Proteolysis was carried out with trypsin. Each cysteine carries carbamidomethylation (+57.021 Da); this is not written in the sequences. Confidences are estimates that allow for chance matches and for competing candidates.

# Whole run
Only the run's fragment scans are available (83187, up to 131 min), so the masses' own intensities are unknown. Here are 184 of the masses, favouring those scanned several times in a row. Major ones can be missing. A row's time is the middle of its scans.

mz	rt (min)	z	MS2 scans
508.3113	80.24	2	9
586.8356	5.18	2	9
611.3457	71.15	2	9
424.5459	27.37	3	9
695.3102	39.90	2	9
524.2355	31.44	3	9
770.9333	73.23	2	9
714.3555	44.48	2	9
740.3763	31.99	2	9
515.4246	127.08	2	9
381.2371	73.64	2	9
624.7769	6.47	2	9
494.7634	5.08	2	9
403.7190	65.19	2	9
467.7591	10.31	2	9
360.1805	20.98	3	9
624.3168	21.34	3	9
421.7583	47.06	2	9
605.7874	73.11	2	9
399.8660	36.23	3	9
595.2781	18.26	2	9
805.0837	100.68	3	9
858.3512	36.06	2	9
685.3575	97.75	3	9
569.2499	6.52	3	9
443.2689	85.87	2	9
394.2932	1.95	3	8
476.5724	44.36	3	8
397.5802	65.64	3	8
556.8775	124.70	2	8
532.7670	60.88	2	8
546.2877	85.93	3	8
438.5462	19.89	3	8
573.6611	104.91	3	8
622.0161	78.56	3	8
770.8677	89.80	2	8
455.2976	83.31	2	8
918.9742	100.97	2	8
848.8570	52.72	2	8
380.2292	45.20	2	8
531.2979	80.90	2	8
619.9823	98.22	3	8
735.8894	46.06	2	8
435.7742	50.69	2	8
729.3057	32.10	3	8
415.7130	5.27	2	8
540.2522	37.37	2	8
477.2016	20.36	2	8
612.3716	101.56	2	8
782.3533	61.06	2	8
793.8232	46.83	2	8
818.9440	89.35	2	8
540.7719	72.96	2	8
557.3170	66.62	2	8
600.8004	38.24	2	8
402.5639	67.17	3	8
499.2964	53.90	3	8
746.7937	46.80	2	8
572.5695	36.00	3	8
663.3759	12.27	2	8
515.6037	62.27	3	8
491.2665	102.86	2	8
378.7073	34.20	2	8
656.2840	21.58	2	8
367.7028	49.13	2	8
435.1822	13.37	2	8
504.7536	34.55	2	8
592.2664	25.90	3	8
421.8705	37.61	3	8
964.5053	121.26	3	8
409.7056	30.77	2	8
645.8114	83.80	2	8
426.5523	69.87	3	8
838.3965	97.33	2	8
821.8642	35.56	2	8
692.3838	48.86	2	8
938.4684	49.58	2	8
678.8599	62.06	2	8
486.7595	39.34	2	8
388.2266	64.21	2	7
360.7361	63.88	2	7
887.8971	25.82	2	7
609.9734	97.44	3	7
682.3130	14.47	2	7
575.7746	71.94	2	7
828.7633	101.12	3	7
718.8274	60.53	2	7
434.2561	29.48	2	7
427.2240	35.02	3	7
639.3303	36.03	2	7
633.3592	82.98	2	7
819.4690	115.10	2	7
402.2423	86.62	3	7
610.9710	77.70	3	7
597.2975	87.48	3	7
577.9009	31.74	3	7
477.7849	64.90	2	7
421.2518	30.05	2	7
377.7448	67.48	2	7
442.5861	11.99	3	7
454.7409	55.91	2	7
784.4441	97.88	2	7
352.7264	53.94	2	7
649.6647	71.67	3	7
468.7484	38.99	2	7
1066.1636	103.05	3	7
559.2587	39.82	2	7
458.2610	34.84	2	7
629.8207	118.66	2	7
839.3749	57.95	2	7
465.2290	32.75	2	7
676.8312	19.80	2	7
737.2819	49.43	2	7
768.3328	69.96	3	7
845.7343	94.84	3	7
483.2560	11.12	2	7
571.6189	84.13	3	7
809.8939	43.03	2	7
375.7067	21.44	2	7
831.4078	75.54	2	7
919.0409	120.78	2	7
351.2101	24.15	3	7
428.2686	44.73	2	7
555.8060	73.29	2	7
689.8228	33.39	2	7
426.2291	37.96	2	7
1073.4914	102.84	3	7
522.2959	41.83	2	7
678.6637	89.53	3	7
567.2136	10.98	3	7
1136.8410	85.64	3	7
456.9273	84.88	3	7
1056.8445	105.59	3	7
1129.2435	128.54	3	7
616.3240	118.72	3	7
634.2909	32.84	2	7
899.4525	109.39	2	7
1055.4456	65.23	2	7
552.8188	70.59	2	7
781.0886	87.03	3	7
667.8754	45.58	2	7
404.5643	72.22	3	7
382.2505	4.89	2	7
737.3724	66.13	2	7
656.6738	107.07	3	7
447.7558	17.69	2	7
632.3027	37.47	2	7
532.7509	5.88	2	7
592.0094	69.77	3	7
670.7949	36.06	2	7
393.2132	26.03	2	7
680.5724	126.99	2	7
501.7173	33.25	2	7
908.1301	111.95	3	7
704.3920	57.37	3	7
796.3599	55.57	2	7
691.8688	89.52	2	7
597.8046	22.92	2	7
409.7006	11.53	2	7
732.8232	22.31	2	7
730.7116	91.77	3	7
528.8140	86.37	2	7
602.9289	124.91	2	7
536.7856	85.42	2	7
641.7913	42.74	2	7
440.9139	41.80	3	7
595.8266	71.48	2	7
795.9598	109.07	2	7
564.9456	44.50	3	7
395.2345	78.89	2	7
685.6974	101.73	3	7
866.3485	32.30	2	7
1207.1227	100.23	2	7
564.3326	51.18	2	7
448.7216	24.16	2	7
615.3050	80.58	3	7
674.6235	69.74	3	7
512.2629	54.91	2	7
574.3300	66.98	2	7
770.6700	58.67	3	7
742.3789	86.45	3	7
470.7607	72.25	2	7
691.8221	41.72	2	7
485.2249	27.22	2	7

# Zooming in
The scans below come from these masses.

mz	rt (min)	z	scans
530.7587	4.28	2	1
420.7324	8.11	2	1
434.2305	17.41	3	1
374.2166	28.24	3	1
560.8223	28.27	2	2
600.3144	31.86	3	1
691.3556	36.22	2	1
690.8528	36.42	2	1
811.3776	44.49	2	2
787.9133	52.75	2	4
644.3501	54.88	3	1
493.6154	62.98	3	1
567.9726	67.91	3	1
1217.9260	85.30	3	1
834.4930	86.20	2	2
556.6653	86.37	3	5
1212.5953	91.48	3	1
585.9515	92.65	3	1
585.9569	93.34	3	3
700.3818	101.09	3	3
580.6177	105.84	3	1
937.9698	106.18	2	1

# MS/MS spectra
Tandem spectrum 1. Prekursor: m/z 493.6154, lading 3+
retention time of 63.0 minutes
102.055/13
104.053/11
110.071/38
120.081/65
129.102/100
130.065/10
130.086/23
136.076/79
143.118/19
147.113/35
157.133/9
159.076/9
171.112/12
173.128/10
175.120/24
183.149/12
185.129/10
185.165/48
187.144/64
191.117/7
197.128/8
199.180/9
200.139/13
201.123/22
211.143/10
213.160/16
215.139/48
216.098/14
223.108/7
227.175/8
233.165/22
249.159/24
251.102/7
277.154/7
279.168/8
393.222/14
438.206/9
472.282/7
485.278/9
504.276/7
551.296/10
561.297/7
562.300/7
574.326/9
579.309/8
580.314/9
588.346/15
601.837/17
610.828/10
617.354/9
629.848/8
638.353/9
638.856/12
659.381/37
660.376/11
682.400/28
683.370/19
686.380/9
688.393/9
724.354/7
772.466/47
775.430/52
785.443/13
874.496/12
Best candidate: unidentified

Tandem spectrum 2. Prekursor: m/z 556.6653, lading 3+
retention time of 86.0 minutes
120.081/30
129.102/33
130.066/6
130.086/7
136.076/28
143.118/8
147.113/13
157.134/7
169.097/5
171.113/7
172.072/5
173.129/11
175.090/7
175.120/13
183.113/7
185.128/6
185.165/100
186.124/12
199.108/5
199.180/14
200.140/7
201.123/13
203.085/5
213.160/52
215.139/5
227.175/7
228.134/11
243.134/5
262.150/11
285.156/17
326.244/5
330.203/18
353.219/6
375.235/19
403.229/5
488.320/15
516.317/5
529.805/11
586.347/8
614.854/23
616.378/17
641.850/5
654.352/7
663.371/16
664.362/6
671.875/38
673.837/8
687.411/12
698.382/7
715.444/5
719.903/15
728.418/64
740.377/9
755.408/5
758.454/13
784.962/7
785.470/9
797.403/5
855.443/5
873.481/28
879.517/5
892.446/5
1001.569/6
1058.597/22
Best candidate: VILNGLGKDAAQIISR
Conf.: 99%
Alternative assignments: none close
Ions assigned:
185.165 a(2)
728.418 y(14)²⁺
213.160 b(2)
671.875 y(13)²⁺
873.481 y(8)
614.854 y(12)²⁺
1058.597 y(10)
375.235 y(3)
616.378 y(5)
285.156 internal-LNG
663.371 y(13)-NH3²⁺
488.320 y(4)
719.903 y(14)-NH3²⁺
199.180 internal-IL-CO
758.454 y(7)
175.120 y(1)
201.123 internal-IS
186.124 internal-GK
687.411 y(6)
262.150 y(2)
173.129 internal-IS-CO
228.134 internal-LN
529.805 y(10)²⁺
785.470 y(15)²⁺ M+1
586.347 y(11)²⁺
143.118 internal-GL-CO
784.962 y(15)²⁺
183.113 internal-IS-H2O
200.140 internal-LN-CO
227.175 internal-IL
171.113 internal-GL
1001.569 y(9)
172.072 internal-NG
326.244 b(3)

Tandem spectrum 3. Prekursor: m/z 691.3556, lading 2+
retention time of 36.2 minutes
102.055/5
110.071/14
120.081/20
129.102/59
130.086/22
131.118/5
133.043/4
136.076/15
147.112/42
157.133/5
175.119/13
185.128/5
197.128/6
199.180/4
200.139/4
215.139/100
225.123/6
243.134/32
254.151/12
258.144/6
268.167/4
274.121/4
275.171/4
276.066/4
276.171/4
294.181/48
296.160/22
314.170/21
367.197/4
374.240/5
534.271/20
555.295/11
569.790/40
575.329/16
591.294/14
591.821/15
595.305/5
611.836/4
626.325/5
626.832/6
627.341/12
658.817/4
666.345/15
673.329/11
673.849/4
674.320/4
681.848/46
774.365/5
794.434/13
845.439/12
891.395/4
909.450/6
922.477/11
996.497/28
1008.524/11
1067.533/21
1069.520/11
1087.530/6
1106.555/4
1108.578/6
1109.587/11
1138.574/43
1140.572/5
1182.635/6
Best candidate: EIAASDKATAEFK selected as M+1
Conf.: 99%
Alternative assignments: none close
Ions assigned:
215.139 a(2)
129.102 y(1)-H2O
294.181 y(2)
681.848 precursor-H2O²⁺
1138.574 y(11)
147.112 y(1)
569.790 y(11)²⁺
243.134 b(2)
996.497 y(9)
130.086 y(1)-NH3
296.160 b(3)-H2O
314.170 b(3)
1067.533 y(10)
120.081 imm F
534.271 y(10)²⁺
666.345 y(6)
794.434 y(7)
1069.520 b(11)-H2O
225.123 b(2)-H2O
626.832 y(12)²⁺ M+1
1087.530 b(11)
626.325 y(12)²⁺
157.133 internal-IA-CO
102.055 a(1)
185.128 internal-IA
595.305 y(5)
367.197 b(4)-H2O
200.139 internal-KA
276.171 y(2)-H2O

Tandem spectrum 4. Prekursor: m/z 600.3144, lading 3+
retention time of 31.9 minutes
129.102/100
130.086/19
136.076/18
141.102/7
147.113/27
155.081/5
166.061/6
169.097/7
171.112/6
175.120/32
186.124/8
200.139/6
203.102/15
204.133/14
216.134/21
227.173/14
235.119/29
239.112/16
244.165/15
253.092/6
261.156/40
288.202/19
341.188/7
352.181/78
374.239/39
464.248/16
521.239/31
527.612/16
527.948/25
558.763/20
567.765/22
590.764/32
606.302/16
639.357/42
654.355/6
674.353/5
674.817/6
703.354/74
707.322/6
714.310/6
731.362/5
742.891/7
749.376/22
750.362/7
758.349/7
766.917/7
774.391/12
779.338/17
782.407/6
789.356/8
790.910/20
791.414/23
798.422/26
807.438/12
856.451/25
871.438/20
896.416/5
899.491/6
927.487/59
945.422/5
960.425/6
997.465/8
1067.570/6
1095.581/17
Best candidate: TTATRPVEAPAPGVM[+15.9949]QR selected as M+1
Conf.: 85%
Alternative assignments: none close
Ions assigned:
352.181 y(6)²⁺
703.354 y(6)
927.487 b(9)
639.357 y(6)-CH4SO
175.120 y(1)
798.422 y(15)²⁺
856.451 b(8)
871.438 y(8)
1095.581 b(11)
464.248 b(9)²⁺
606.302 y(5)
203.102 b(2)
774.391 y(7)
899.491 a(9)

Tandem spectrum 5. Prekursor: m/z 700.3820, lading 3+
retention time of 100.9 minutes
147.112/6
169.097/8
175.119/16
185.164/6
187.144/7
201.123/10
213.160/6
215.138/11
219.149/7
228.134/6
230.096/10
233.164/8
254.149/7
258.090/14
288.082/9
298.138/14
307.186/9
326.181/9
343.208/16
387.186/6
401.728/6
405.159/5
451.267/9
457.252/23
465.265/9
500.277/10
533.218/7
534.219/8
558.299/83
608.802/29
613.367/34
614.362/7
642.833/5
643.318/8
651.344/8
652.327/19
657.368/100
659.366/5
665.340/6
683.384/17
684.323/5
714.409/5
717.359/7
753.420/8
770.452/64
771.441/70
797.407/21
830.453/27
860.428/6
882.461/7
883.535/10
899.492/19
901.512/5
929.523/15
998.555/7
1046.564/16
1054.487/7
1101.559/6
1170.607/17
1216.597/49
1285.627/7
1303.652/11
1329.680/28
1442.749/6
Best candidate: LGDRLQFVGDDLLVTNPAR
Conf.: 99%
Alternative assignments: none close
Ions assigned:
657.368 y(6)
558.299 y(5)
770.452 y(7)
1216.597 b(11)
608.802 b(11)²⁺
1329.680 b(12)
830.453 b(7)
457.252 y(4)
683.384 b(6)
1170.607 y(11)
175.119 y(1)
343.208 y(3)
929.523 b(8)
201.123 internal-VT
883.535 y(8)
465.265 b(8)²⁺
326.181 y(3)-NH3
288.082 internal-GDD
753.420 y(7)-NH3
169.097 internal-PA
998.555 y(9)
1442.749 b(13)
1101.559 b(10)
185.164 internal-LV-CO
665.340 b(12)²⁺
213.160 internal-LV

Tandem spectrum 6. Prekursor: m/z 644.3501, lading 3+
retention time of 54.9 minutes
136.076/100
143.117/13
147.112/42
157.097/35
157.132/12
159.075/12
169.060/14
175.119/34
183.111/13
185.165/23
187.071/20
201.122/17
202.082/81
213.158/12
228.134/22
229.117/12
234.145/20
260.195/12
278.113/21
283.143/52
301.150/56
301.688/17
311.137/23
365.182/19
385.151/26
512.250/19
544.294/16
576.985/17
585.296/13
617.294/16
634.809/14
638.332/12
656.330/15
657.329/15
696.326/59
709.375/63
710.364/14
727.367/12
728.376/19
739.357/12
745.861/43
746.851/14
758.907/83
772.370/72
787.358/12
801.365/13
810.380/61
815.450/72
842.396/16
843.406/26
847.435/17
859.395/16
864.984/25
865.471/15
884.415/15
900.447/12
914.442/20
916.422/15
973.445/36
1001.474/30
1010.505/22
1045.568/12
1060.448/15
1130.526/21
Best candidate: SNVIVKENESLDSALRR selected as M+1
Conf.: 90%
Alternative assignments: none close
Ions assigned:
758.907 y(13)²⁺
202.082 b(2)
815.450 y(14)²⁺
709.375 y(12)²⁺
301.150 b(3)
283.143 b(3)-H2O
175.119 y(1)
864.984 y(15)²⁺
301.688 y(5)²⁺
656.330 b(12)-NH3²⁺

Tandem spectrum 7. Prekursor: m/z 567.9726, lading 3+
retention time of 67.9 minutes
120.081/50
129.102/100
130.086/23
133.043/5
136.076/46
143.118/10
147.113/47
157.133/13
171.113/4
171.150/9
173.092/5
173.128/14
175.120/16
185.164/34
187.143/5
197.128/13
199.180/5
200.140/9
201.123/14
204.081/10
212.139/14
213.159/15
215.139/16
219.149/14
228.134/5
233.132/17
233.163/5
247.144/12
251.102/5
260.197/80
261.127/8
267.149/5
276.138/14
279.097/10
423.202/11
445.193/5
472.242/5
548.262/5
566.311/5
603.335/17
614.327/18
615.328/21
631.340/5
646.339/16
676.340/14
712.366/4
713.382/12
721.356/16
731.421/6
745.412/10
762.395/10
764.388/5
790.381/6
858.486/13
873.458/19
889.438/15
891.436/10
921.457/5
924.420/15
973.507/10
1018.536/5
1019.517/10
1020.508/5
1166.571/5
Best candidate: M[+15.9949]KFFIDTAKVEDIK selected as M+1
Conf.: 99%
Alternative assignments: none close
Ions assigned:
129.102 y(1)-H2O
260.197 y(2)
120.081 imm F
147.113 y(1)
130.086 y(1)-NH3
603.335 y(5)
721.356 b(12)²⁺
276.138 b(2)
212.139 b(2)-CH4SO
713.382 y(12)²⁺
423.202 b(3)
731.421 y(6)
631.340 y(11)-NH3²⁺
566.311 y(10)²⁺
1018.536 y(9)
472.242 internal-KVED

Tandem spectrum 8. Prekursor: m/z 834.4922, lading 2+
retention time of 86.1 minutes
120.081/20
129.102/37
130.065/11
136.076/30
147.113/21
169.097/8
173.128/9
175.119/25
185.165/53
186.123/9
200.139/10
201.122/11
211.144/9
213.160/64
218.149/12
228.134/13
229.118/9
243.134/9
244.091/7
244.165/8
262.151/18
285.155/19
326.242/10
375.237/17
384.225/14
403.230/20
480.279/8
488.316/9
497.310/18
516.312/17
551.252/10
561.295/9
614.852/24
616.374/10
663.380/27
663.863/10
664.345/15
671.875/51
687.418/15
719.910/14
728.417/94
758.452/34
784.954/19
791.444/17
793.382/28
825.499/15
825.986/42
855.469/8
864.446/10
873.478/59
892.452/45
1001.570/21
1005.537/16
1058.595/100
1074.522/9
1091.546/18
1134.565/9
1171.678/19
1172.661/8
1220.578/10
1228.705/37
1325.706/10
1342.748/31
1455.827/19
Same neutral mass as scan 2, in a different charge state and at about the same time. Recurring here: scan 2's y(7), y(8), y(9), y(10), y(12)²⁺, y(13)²⁺, y(14)²⁺ and y(15)²⁺.
Best candidate: VILNGLGKDAAQIISR
Conf.: 99%
Alternative assignments: none close
Ions assigned:
1058.595 y(10)
728.417 y(14)²⁺
213.160 b(2)
873.478 y(8)
185.165 a(2)
671.875 y(13)²⁺
825.986 precursor-NH3²⁺
1228.705 y(12)
758.452 y(7)
1342.748 y(13)
175.119 y(1)
614.852 y(12)²⁺
1001.570 y(9)
1455.827 y(14)
285.155 internal-LNG
1171.678 y(11)
784.954 y(15)²⁺
497.310 b(5)
262.151 y(2)
375.237 y(3)
825.499 precursor-H2O²⁺
687.418 y(6)
719.910 y(14)-NH3²⁺
384.225 internal-AAQI
228.134 internal-LN
201.122 internal-IS
616.374 y(5)
200.139 internal-LN-CO
326.242 b(3)
1325.706 y(13)-NH3
488.316 y(4)
173.128 internal-IS-CO
186.123 internal-GK
855.469 y(8)-H2O
480.279 b(5)-NH3

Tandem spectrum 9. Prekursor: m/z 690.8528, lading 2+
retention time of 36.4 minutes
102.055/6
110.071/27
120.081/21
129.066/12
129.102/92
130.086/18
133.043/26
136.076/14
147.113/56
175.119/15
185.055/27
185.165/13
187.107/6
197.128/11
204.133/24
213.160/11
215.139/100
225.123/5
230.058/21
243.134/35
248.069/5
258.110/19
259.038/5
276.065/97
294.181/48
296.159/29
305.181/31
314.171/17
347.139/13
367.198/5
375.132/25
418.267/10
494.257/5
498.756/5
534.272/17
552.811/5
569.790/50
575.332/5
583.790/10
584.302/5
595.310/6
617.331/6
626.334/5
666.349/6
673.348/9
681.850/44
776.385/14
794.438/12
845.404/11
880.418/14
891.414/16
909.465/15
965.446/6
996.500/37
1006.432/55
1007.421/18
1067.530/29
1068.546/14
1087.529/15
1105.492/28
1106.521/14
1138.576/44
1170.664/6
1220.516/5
Best candidate: EIAASDKATAEFK
Conf.: 99%
Alternative assignments: none close
Ions assigned:
215.139 a(2)
129.102 y(1)-H2O
147.113 y(1)
569.790 y(11)²⁺
294.181 y(2)
1138.576 y(11)
681.850 precursor-H2O²⁺
996.500 y(9)
243.134 b(2)
1067.530 y(10)
296.159 b(3)-H2O
120.081 imm F
130.086 y(1)-NH3
314.171 b(3)
534.272 y(10)²⁺
909.465 y(8)
1087.529 b(11)
794.438 y(7)
666.349 y(6)
102.055 a(1)
617.331 y(12)-H2O²⁺
595.310 y(5)
225.123 b(2)-H2O
367.198 b(4)-H2O
498.756 y(9)²⁺
494.257 y(4)
626.334 y(12)²⁺

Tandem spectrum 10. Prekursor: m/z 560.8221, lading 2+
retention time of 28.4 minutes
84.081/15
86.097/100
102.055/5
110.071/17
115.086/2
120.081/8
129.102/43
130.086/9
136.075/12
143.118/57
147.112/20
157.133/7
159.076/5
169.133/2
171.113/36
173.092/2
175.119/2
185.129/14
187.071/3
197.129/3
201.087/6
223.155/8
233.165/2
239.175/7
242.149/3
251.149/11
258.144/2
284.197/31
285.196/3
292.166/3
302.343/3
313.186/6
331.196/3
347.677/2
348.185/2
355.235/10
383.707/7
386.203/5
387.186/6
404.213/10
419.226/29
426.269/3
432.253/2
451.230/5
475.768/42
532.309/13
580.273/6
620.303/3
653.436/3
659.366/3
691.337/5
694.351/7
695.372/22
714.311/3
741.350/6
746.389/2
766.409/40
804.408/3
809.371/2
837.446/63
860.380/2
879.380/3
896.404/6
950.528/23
Best candidate: GIIAAYKQEK
Conf.: 99%
Alternative assignments: none close
Ions assigned:
86.097 imm L/I
837.446 y(7)
143.118 a(2)
129.102 y(1)-H2O
475.768 y(8)²⁺
766.409 y(6)
171.113 b(2)
284.197 b(3)
419.226 y(7)²⁺
950.528 y(8)
695.372 y(5)
147.112 y(1)
84.081 imm K-NH3
185.129 internal-IA
532.309 y(4)
136.075 imm Y
355.235 b(4)
404.213 y(3)
130.086 y(1)-NH3
383.707 y(6)²⁺
157.133 internal-IA-CO
387.186 y(3)-NH3
386.203 y(3)-H2O
102.055 imm E
426.269 b(5)
292.166 internal-YK
258.144 y(2)-H2O
348.185 y(5)²⁺

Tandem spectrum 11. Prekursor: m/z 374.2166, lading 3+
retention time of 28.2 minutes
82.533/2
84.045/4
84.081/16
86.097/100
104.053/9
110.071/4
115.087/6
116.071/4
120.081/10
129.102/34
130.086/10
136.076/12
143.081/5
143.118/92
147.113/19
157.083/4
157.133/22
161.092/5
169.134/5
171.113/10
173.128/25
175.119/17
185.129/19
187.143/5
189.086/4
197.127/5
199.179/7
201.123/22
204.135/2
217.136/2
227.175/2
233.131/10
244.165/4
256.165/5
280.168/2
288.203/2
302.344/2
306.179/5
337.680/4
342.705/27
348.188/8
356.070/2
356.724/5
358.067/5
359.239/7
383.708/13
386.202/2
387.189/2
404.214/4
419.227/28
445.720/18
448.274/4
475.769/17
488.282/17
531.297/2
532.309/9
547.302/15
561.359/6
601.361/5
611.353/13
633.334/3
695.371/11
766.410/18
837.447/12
The same neutral mass as scan 10, at another charge and at about the same time. Shared peaks include that scan's y(4), y(5), y(5)²⁺, y(6), y(6)²⁺, y(7), y(7)²⁺ and y(8)²⁺.
Best candidate: GIIAAYKQEK
Conf.: 99%
Alternative assignments: none close
Ions assigned:
86.097 imm L/I
143.118 a(2)
129.102 y(1)-H2O
419.227 y(7)²⁺
157.133 internal-IA-CO
185.129 internal-IA
147.113 y(1)
766.410 y(6)
475.769 y(8)²⁺
84.081 imm K-NH3
383.708 y(6)²⁺
837.447 y(7)
136.076 imm Y
695.371 y(5)
130.086 y(1)-NH3
171.113 b(2)
532.309 y(4)
348.188 y(5)²⁺
199.179 internal-II-CO
115.087 internal-AA-CO
143.081 internal-AA
256.165 internal-IAA
84.045 imm E-H2O
404.214 y(3)
387.189 y(3)-NH3
386.202 y(3)-H2O
227.175 internal-II

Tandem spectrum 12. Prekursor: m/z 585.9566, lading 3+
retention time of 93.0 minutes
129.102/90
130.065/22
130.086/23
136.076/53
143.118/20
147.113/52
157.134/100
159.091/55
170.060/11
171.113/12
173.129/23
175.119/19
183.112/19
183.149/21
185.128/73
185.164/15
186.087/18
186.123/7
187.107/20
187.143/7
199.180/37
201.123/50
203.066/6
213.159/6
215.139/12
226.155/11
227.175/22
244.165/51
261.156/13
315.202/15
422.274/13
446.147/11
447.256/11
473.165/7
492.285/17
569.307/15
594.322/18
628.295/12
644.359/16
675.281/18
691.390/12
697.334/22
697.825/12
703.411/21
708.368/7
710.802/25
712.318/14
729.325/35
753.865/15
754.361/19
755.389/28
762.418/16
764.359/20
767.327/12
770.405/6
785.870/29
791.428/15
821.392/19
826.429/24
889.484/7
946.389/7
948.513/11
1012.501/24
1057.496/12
Best candidate: EVDM[+15.9949]VDKMFSEIAPK selected as M+1
Conf.: 75%
Alternative assignments: EVDMVDKM[+15.9949]FSEIAPK selected as M+1 (5%)
Ions assigned for the leading candidate:
129.102 y(1)-H2O
147.113 y(1)
244.165 y(2)
201.123 a(2)
130.086 y(1)-NH3
644.359 y(6)
791.428 y(7)
315.202 y(3)
226.155 y(2)-H2O
473.165 b(4)-H2O

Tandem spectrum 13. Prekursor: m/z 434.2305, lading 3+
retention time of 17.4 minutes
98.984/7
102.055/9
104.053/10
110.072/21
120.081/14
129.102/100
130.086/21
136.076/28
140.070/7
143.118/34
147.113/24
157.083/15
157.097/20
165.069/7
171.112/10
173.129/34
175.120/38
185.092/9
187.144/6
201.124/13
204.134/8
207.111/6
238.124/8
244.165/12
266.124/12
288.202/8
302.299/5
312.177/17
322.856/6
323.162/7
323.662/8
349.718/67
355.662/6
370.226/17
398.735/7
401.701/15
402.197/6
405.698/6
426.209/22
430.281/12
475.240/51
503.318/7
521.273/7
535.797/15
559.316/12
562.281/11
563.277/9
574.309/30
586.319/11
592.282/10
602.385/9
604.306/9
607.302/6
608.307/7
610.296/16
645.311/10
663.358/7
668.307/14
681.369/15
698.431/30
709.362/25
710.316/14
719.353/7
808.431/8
Best candidate: ETGRPSVVYHR
Conf.: 99%
Alternative assignments: none close
Ions assigned:
475.240 y(3)
175.120 y(1)
574.309 y(4)
136.076 imm Y
709.362 b(7)-H2O
426.209 b(4)-H2O
110.072 imm H
312.177 y(2)
610.296 b(6)-H2O
535.797 y(9)²⁺
586.319 y(10)²⁺
102.055 a(1)
238.124 y(3)²⁺
808.431 b(8)-H2O

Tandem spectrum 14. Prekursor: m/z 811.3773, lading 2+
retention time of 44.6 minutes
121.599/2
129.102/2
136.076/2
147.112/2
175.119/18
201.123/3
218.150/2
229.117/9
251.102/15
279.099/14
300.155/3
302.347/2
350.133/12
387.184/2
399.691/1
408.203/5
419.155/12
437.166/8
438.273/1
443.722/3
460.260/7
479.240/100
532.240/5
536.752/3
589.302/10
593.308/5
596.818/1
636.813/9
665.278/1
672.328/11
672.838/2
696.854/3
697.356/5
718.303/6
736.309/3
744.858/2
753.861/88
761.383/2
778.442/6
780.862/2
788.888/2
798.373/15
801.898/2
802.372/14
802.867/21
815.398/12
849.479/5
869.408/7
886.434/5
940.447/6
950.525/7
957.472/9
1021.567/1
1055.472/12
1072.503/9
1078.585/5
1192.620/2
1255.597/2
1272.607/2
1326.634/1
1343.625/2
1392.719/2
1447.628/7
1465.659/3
Best candidate: DYASIDAAPEERER
Conf.: 99%
Alternative assignments: none close
Ions assigned:
479.240 y(8)²⁺
753.861 y(13)²⁺
802.867 precursor-NH3²⁺
175.119 y(1)
251.102 a(2)
798.373 y(6)-NH3
802.372 precursor-H2O²⁺
279.099 b(2)
1055.472 y(9)-NH3
815.398 y(6)
419.155 b(4)-H2O
350.133 b(3)
672.328 y(12)²⁺
589.302 y(4)
1072.503 y(9)
636.813 y(11)²⁺
957.472 y(8)
437.166 b(4)
460.260 y(3)
1447.628 b(13)
869.408 y(7)-NH3
718.303 b(7)-H2O
940.447 y(8)-NH3
532.240 b(5)-H2O
886.434 y(7)
201.123 internal-SI
443.722 y(7)²⁺
536.752 y(9)²⁺
736.309 b(7)
1255.597 y(11)-NH3
1272.607 y(11)
387.184 internal-ASID
744.858 y(13)-H2O²⁺
136.076 imm Y
665.278 b(6)
1326.634 y(12)-NH3
Probable second peptide in the scan: VEAENGATAGKFDLAK (2+), giving y(1) 147.112, y(2) 218.150, b(2) 229.117, b(3) 300.155, y(7) 778.442, y(8) 849.479, y(9) 950.525, y(10) 1021.567, y(11) 1078.585, y(12) 1192.620

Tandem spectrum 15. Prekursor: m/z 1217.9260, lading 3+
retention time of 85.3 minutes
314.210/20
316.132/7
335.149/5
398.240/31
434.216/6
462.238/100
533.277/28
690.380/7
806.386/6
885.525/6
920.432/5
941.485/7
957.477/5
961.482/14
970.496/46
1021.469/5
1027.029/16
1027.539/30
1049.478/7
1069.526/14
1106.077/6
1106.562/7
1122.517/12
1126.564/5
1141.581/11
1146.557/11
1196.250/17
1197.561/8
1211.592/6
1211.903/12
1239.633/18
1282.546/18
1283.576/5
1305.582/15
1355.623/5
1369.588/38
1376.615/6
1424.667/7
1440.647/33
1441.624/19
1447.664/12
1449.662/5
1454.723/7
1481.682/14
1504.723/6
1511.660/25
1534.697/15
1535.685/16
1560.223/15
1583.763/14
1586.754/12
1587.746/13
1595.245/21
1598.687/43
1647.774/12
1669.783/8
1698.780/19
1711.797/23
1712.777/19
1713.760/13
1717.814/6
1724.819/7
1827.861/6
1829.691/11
Best candidate: TIVYNVNHQGLTNEDKIISAASCTTNCLAPM[+15.9949]AK selected as M+1
Conf.: 90%
Alternative assignments: none close
Ions assigned:
462.238 y(4)
970.496 b(17)²⁺
1598.687 y(15)
1369.588 y(12)
1440.647 y(13)
398.240 y(4)-CH4SO
1027.539 b(18)²⁺ M+1
533.277 y(5)
1511.660 y(14)
1711.797 y(16)
1595.245 b(29)²⁺
314.210 b(3)
1698.780 b(15)
1282.546 y(11)
1239.633 b(11)
1196.250 precursor-CH4SO³⁺
1027.029 b(18)²⁺
1305.582 y(12)-CH4SO
1534.697 y(15)-CH4SO
1069.526 b(9)
961.482 b(17)-H2O²⁺
1583.763 b(14)
1587.746 y(29)²⁺
1211.903 precursor-NH3³⁺
1122.517 y(10)
1447.664 y(14)-CH4SO
1647.774 y(16)-CH4SO
1586.754 b(29)-NH3²⁺
1141.581 b(21)²⁺
1197.561 y(22)-H2O²⁺
316.132 internal-APM[+15.9949]
1454.723 b(13)
941.485 b(8)
690.380 b(6)
1106.077 b(20)²⁺
1376.615 y(13)-CH4SO
806.386 y(7)
1211.592 precursor-H2O³⁺
920.432 y(8)
1021.469 y(9)
957.477 y(9)-CH4SO
1126.564 b(10)
1355.623 y(25)²⁺

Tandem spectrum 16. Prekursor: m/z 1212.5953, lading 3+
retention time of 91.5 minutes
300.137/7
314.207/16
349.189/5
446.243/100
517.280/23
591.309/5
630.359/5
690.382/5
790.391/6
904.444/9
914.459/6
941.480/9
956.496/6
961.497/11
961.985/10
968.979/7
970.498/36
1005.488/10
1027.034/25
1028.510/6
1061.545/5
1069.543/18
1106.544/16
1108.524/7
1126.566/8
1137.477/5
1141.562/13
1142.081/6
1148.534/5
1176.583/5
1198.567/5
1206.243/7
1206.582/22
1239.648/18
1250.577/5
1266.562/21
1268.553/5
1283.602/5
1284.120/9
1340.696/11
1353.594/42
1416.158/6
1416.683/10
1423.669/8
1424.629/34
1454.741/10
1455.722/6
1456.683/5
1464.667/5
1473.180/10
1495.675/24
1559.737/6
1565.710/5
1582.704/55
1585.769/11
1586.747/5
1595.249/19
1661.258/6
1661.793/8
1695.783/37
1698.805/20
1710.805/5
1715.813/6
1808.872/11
Best candidate: TIVYNVNHQGLTNEDKIISAASCTTNCLAPMAK selected as M+1
Conf.: 90%
Alternative assignments: none close
Ions assigned:
446.243 y(4)
1582.704 y(15)
1353.594 y(12)
1695.783 y(16)
970.498 b(17)²⁺
1424.629 y(13)
1027.034 b(18)²⁺
1495.675 y(14)
517.280 y(5)
1206.582 precursor-NH3³⁺
1266.562 y(11)
1698.805 b(15)
1595.249 b(29)²⁺
1239.648 b(11)
1069.543 b(9)
1106.544 y(10)
314.207 b(3)
961.497 b(17)-H2O²⁺
1340.696 b(12)
1808.872 y(17)
1005.488 y(9)
1473.180 y(27)²⁺
961.985 b(17)-NH3²⁺
1454.741 b(13)
941.480 b(8)
904.444 y(8)
1126.566 b(10)
300.137 internal-APM
1206.243 precursor-H2O³⁺
968.979 y(18)²⁺
1661.258 y(30)²⁺
1559.737 b(28)²⁺
1416.158 y(26)²⁺
790.391 y(7)
690.382 b(6)
1176.583 b(22)-NH3²⁺
1283.602 y(24)²⁺
591.309 b(5)
1586.747 b(29)-NH3²⁺
1198.567 y(22)²⁺
1710.805 y(31)²⁺
1061.545 b(19)-H2O²⁺
349.189 y(3)
1464.667 y(27)-NH3²⁺
630.359 y(6)

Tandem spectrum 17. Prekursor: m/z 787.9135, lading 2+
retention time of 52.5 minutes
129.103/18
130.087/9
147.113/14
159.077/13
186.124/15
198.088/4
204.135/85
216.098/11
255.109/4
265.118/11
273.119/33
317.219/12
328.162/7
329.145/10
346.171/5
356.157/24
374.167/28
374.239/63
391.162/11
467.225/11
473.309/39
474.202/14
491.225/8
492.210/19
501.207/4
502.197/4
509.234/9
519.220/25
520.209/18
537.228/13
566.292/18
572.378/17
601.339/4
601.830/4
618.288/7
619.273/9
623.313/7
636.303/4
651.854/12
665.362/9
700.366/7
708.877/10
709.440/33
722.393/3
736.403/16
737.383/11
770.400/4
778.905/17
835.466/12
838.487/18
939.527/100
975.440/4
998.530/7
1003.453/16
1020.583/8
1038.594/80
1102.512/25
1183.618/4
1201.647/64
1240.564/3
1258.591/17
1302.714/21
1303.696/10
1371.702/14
Best candidate: KNEITLCDAGVGIGK
Conf.: 60%
Alternative assignments: none close
Ions assigned:
204.135 y(2)
374.239 y(4)
473.309 y(5)
1102.512 b(10)
129.103 y(1)-H2O
778.905 precursor-H2O²⁺
186.124 y(2)-H2O
1371.702 b(13)
147.113 y(1)
317.219 y(3)
130.087 y(1)-NH3

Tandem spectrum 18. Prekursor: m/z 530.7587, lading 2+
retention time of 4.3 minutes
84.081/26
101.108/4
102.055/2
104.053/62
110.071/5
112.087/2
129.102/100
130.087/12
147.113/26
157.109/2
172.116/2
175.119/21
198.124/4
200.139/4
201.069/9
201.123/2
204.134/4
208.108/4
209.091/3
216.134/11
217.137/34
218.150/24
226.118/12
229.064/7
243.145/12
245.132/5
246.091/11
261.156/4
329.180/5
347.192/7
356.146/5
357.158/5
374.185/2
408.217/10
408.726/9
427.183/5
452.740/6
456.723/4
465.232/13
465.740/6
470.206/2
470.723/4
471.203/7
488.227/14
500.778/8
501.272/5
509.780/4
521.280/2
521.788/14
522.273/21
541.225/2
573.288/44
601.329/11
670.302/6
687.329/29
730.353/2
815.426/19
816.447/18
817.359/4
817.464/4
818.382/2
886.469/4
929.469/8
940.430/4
Best candidate: MNKNPEEAK
Conf.: 99%
Alternative assignments: none close
Ions assigned:
129.102 y(1)-H2O
104.053 imm M
573.288 y(5)
687.329 y(6)
84.081 imm K-NH3
147.113 y(1)
218.150 y(2)
815.426 y(7)
488.227 b(4)
243.145 internal-NK
130.087 y(1)-NH3
246.091 b(2)
408.217 y(7)²⁺
929.469 y(8)
471.203 b(4)-NH3
229.064 b(2)-NH3
347.192 y(3)
670.302 y(6)-NH3
357.158 b(3)-NH3
356.146 internal-PEE
427.183 internal-PEEA
329.180 y(3)-H2O
456.723 y(8)-NH3²⁺
200.139 y(2)-H2O
101.108 imm K
102.055 imm E
201.123 y(2)-NH3
374.185 b(3)

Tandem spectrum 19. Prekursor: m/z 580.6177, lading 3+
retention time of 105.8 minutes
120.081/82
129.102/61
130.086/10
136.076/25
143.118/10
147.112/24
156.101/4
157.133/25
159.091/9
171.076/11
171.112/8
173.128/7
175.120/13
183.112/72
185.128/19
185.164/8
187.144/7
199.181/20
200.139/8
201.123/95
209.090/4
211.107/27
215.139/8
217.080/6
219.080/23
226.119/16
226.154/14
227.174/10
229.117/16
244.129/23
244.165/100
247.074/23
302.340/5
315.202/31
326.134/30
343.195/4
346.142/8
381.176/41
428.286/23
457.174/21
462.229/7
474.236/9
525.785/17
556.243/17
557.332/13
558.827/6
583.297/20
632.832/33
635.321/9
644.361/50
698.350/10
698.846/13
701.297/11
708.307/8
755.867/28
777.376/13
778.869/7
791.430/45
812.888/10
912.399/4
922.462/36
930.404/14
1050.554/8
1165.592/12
Best candidate: EVDMVDKMFSEIAPK selected as M+1
Conf.: 99%
Alternative assignments: none close
Ions assigned:
244.165 y(2)
201.123 a(2)
120.081 imm F
129.102 y(1)-H2O
644.361 y(6)
791.430 y(7)
922.462 y(8)
632.832 y(11)²⁺
315.202 y(3)
326.134 b(3)-H2O
755.867 y(13)²⁺
211.107 b(2)-H2O
157.133 internal-IA-CO
147.112 y(1)
244.129 internal-DK
247.074 internal-DM
428.286 y(4)
219.080 internal-DM-CO
457.174 b(4)-H2O
583.297 y(10)²⁺
185.128 internal-IA
556.243 b(5)-H2O
525.785 y(9)²⁺
229.117 b(2)
226.154 y(2)-H2O
930.404 b(8)-H2O
557.332 y(5)
698.846 y(12)²⁺ M+1
1165.592 y(10)
698.350 y(12)²⁺
130.086 y(1)-NH3
474.236 internal-MVDK
346.142 internal-VDM
1050.554 y(9)
217.080 internal-SE
343.195 internal-VDK

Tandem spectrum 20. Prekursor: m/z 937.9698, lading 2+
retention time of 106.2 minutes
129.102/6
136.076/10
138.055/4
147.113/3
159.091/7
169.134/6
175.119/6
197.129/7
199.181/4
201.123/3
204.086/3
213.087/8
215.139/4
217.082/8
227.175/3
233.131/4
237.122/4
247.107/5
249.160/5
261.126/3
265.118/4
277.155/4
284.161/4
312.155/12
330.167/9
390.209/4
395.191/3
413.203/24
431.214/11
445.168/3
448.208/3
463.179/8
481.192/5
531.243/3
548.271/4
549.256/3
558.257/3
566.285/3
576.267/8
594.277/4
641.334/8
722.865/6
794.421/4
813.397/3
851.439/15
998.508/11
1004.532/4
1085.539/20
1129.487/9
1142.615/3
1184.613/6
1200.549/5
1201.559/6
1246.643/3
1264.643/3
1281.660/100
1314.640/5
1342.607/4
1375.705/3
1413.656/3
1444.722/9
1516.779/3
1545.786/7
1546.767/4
Best candidate: TDITYPVSFGGFTVQSR
Conf.: 99%
Alternative assignments: none close
Ions assigned:
1281.660 y(12)
413.203 b(4)-H2O
1085.539 y(10)
851.439 y(8)
312.155 b(3)-H2O
431.214 b(4)
998.508 y(9)
136.076 imm Y
1444.722 y(13)
330.167 b(3)
217.082 b(2)
641.334 y(12)²⁺
576.267 b(5)-H2O
1545.786 y(14)
197.129 internal-PV
1184.613 y(11)
169.134 internal-PV-CO
722.865 y(13)²⁺
175.119 y(1)
247.107 internal-TY-H2O
594.277 b(5)
215.139 internal-IT
794.421 y(7)
265.118 internal-TY
390.209 y(3)
284.161 internal-PVS
237.122 internal-TY-CO
566.285 a(5)
261.126 internal-YP
201.123 internal-TV
1264.643 y(12)-NH3

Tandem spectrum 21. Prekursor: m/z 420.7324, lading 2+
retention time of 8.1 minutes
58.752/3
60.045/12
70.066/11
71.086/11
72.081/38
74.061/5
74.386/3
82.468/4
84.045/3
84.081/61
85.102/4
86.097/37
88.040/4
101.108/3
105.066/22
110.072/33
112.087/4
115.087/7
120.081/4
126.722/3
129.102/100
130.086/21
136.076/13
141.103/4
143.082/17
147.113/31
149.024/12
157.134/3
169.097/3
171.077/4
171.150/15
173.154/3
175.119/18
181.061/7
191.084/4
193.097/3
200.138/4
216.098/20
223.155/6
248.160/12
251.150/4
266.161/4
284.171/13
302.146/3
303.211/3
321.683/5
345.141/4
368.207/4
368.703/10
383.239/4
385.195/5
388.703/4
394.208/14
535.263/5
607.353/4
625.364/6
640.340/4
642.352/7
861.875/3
Best candidate: SQEIVHK
Conf.: 65%
Alternative assignments: none close
Ions assigned:
129.102 y(1)-H2O
84.081 imm K-NH3
72.081 imm V
86.097 imm L/I
110.072 imm H
147.113 y(1)
130.086 y(1)-NH3
216.098 b(2)
284.171 y(2)
60.045 a(1)
368.703 y(6)-NH3²⁺
625.364 y(5)
345.141 b(3)
383.239 y(3)
368.207 y(6)-H2O²⁺
266.161 y(2)-H2O
607.353 y(5)-H2O
84.045 imm E-H2O
101.108 imm K

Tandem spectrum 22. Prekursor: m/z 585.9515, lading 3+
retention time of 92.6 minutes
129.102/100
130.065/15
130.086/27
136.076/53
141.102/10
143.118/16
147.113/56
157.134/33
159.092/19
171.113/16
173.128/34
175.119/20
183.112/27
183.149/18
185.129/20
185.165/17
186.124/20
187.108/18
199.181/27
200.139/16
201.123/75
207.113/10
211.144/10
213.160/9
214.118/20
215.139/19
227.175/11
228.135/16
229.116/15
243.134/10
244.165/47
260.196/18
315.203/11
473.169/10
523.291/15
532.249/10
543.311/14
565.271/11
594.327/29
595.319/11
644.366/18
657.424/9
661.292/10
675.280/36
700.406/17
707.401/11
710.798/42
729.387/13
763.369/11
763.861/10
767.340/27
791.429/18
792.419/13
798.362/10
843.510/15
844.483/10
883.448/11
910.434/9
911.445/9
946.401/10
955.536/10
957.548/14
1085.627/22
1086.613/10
Best candidate: EVDM[+15.9949]VDKMFSEIAPK selected as M+1
Conf.: 85%
Alternative assignments: none close
Ions assigned:
129.102 y(1)-H2O
201.123 a(2)
147.113 y(1)
244.165 y(2)
130.086 y(1)-NH3
644.366 y(6)
791.429 y(7)
229.116 b(2)
315.203 y(3)
473.169 b(4)-H2O
763.861 y(13)²⁺
946.401 b(8)-H2O

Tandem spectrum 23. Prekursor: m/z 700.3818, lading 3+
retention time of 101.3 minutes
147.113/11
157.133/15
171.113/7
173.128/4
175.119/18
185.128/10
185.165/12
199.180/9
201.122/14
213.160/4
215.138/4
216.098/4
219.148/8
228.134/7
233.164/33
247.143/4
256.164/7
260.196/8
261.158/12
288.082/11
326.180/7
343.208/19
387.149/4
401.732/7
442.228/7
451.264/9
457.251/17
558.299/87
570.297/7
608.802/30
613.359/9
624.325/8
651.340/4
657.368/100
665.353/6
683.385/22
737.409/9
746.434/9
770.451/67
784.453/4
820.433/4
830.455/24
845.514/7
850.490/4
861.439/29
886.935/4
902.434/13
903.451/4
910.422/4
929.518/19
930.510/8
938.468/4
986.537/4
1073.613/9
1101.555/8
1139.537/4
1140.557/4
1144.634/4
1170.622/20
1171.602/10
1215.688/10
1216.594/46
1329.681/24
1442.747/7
The same precursor as scan 5 and at about the same time. Shared peaks include that scan's b(13), y(1), y(3), y(4), y(5), y(6), y(7) and y(11).
Best candidate: LGDRLQFVGDDLLVTNPAR
Conf.: 99%
Alternative assignments: none close
Ions assigned:
657.368 y(6)
558.299 y(5)
770.451 y(7)
1216.594 b(11)
608.802 b(11)²⁺
1329.681 b(12)
830.455 b(7)
683.385 b(6)
1170.622 y(11)
343.208 y(3)
929.518 b(8)
175.119 y(1)
457.251 y(4)
201.122 internal-VT
185.165 internal-LV-CO
288.082 internal-GDD
219.148 internal-FV-CO
1101.555 b(10)
171.113 b(2)
326.180 y(3)-NH3
1442.747 b(13)
213.160 internal-LV
387.149 internal-VGDD
986.537 b(9)
820.433 y(15)-H2O²⁺
247.143 internal-FV
173.128 internal-VT-CO
216.098 internal-TN

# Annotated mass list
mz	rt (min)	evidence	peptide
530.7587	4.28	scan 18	MNKNPEEAK
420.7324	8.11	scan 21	SQEIVHK (uncertain)
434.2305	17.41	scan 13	ETGRPSVVYHR
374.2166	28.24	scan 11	GIIAAYKQEK
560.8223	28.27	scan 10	GIIAAYKQEK
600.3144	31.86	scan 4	TTATRPVEAPAPGVM[+15.9949]QR selected as M+1
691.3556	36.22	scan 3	EIAASDKATAEFK selected as M+1
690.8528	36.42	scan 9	EIAASDKATAEFK
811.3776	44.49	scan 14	DYASIDAAPEERER
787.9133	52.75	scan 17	KNEITLCDAGVGIGK (uncertain)
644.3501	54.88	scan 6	SNVIVKENESLDSALRR selected as M+1
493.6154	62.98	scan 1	unassigned
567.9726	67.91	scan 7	M[+15.9949]KFFIDTAKVEDIK selected as M+1
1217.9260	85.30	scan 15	TIVYNVNHQGLTNEDKIISAASCTTNCLAPM[+15.9949]AK selected as M+1
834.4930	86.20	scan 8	VILNGLGKDAAQIISR
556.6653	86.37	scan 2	VILNGLGKDAAQIISR
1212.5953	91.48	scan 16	TIVYNVNHQGLTNEDKIISAASCTTNCLAPMAK selected as M+1
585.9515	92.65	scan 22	EVDM[+15.9949]VDKMFSEIAPK selected as M+1
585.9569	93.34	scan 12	EVDM[+15.9949]VDKMFSEIAPK selected as M+1 (uncertain)
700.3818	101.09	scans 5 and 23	LGDRLQFVGDDLLVTNPAR
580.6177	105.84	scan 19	EVDMVDKMFSEIAPK selected as M+1
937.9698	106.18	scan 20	TDITYPVSFGGFTVQSR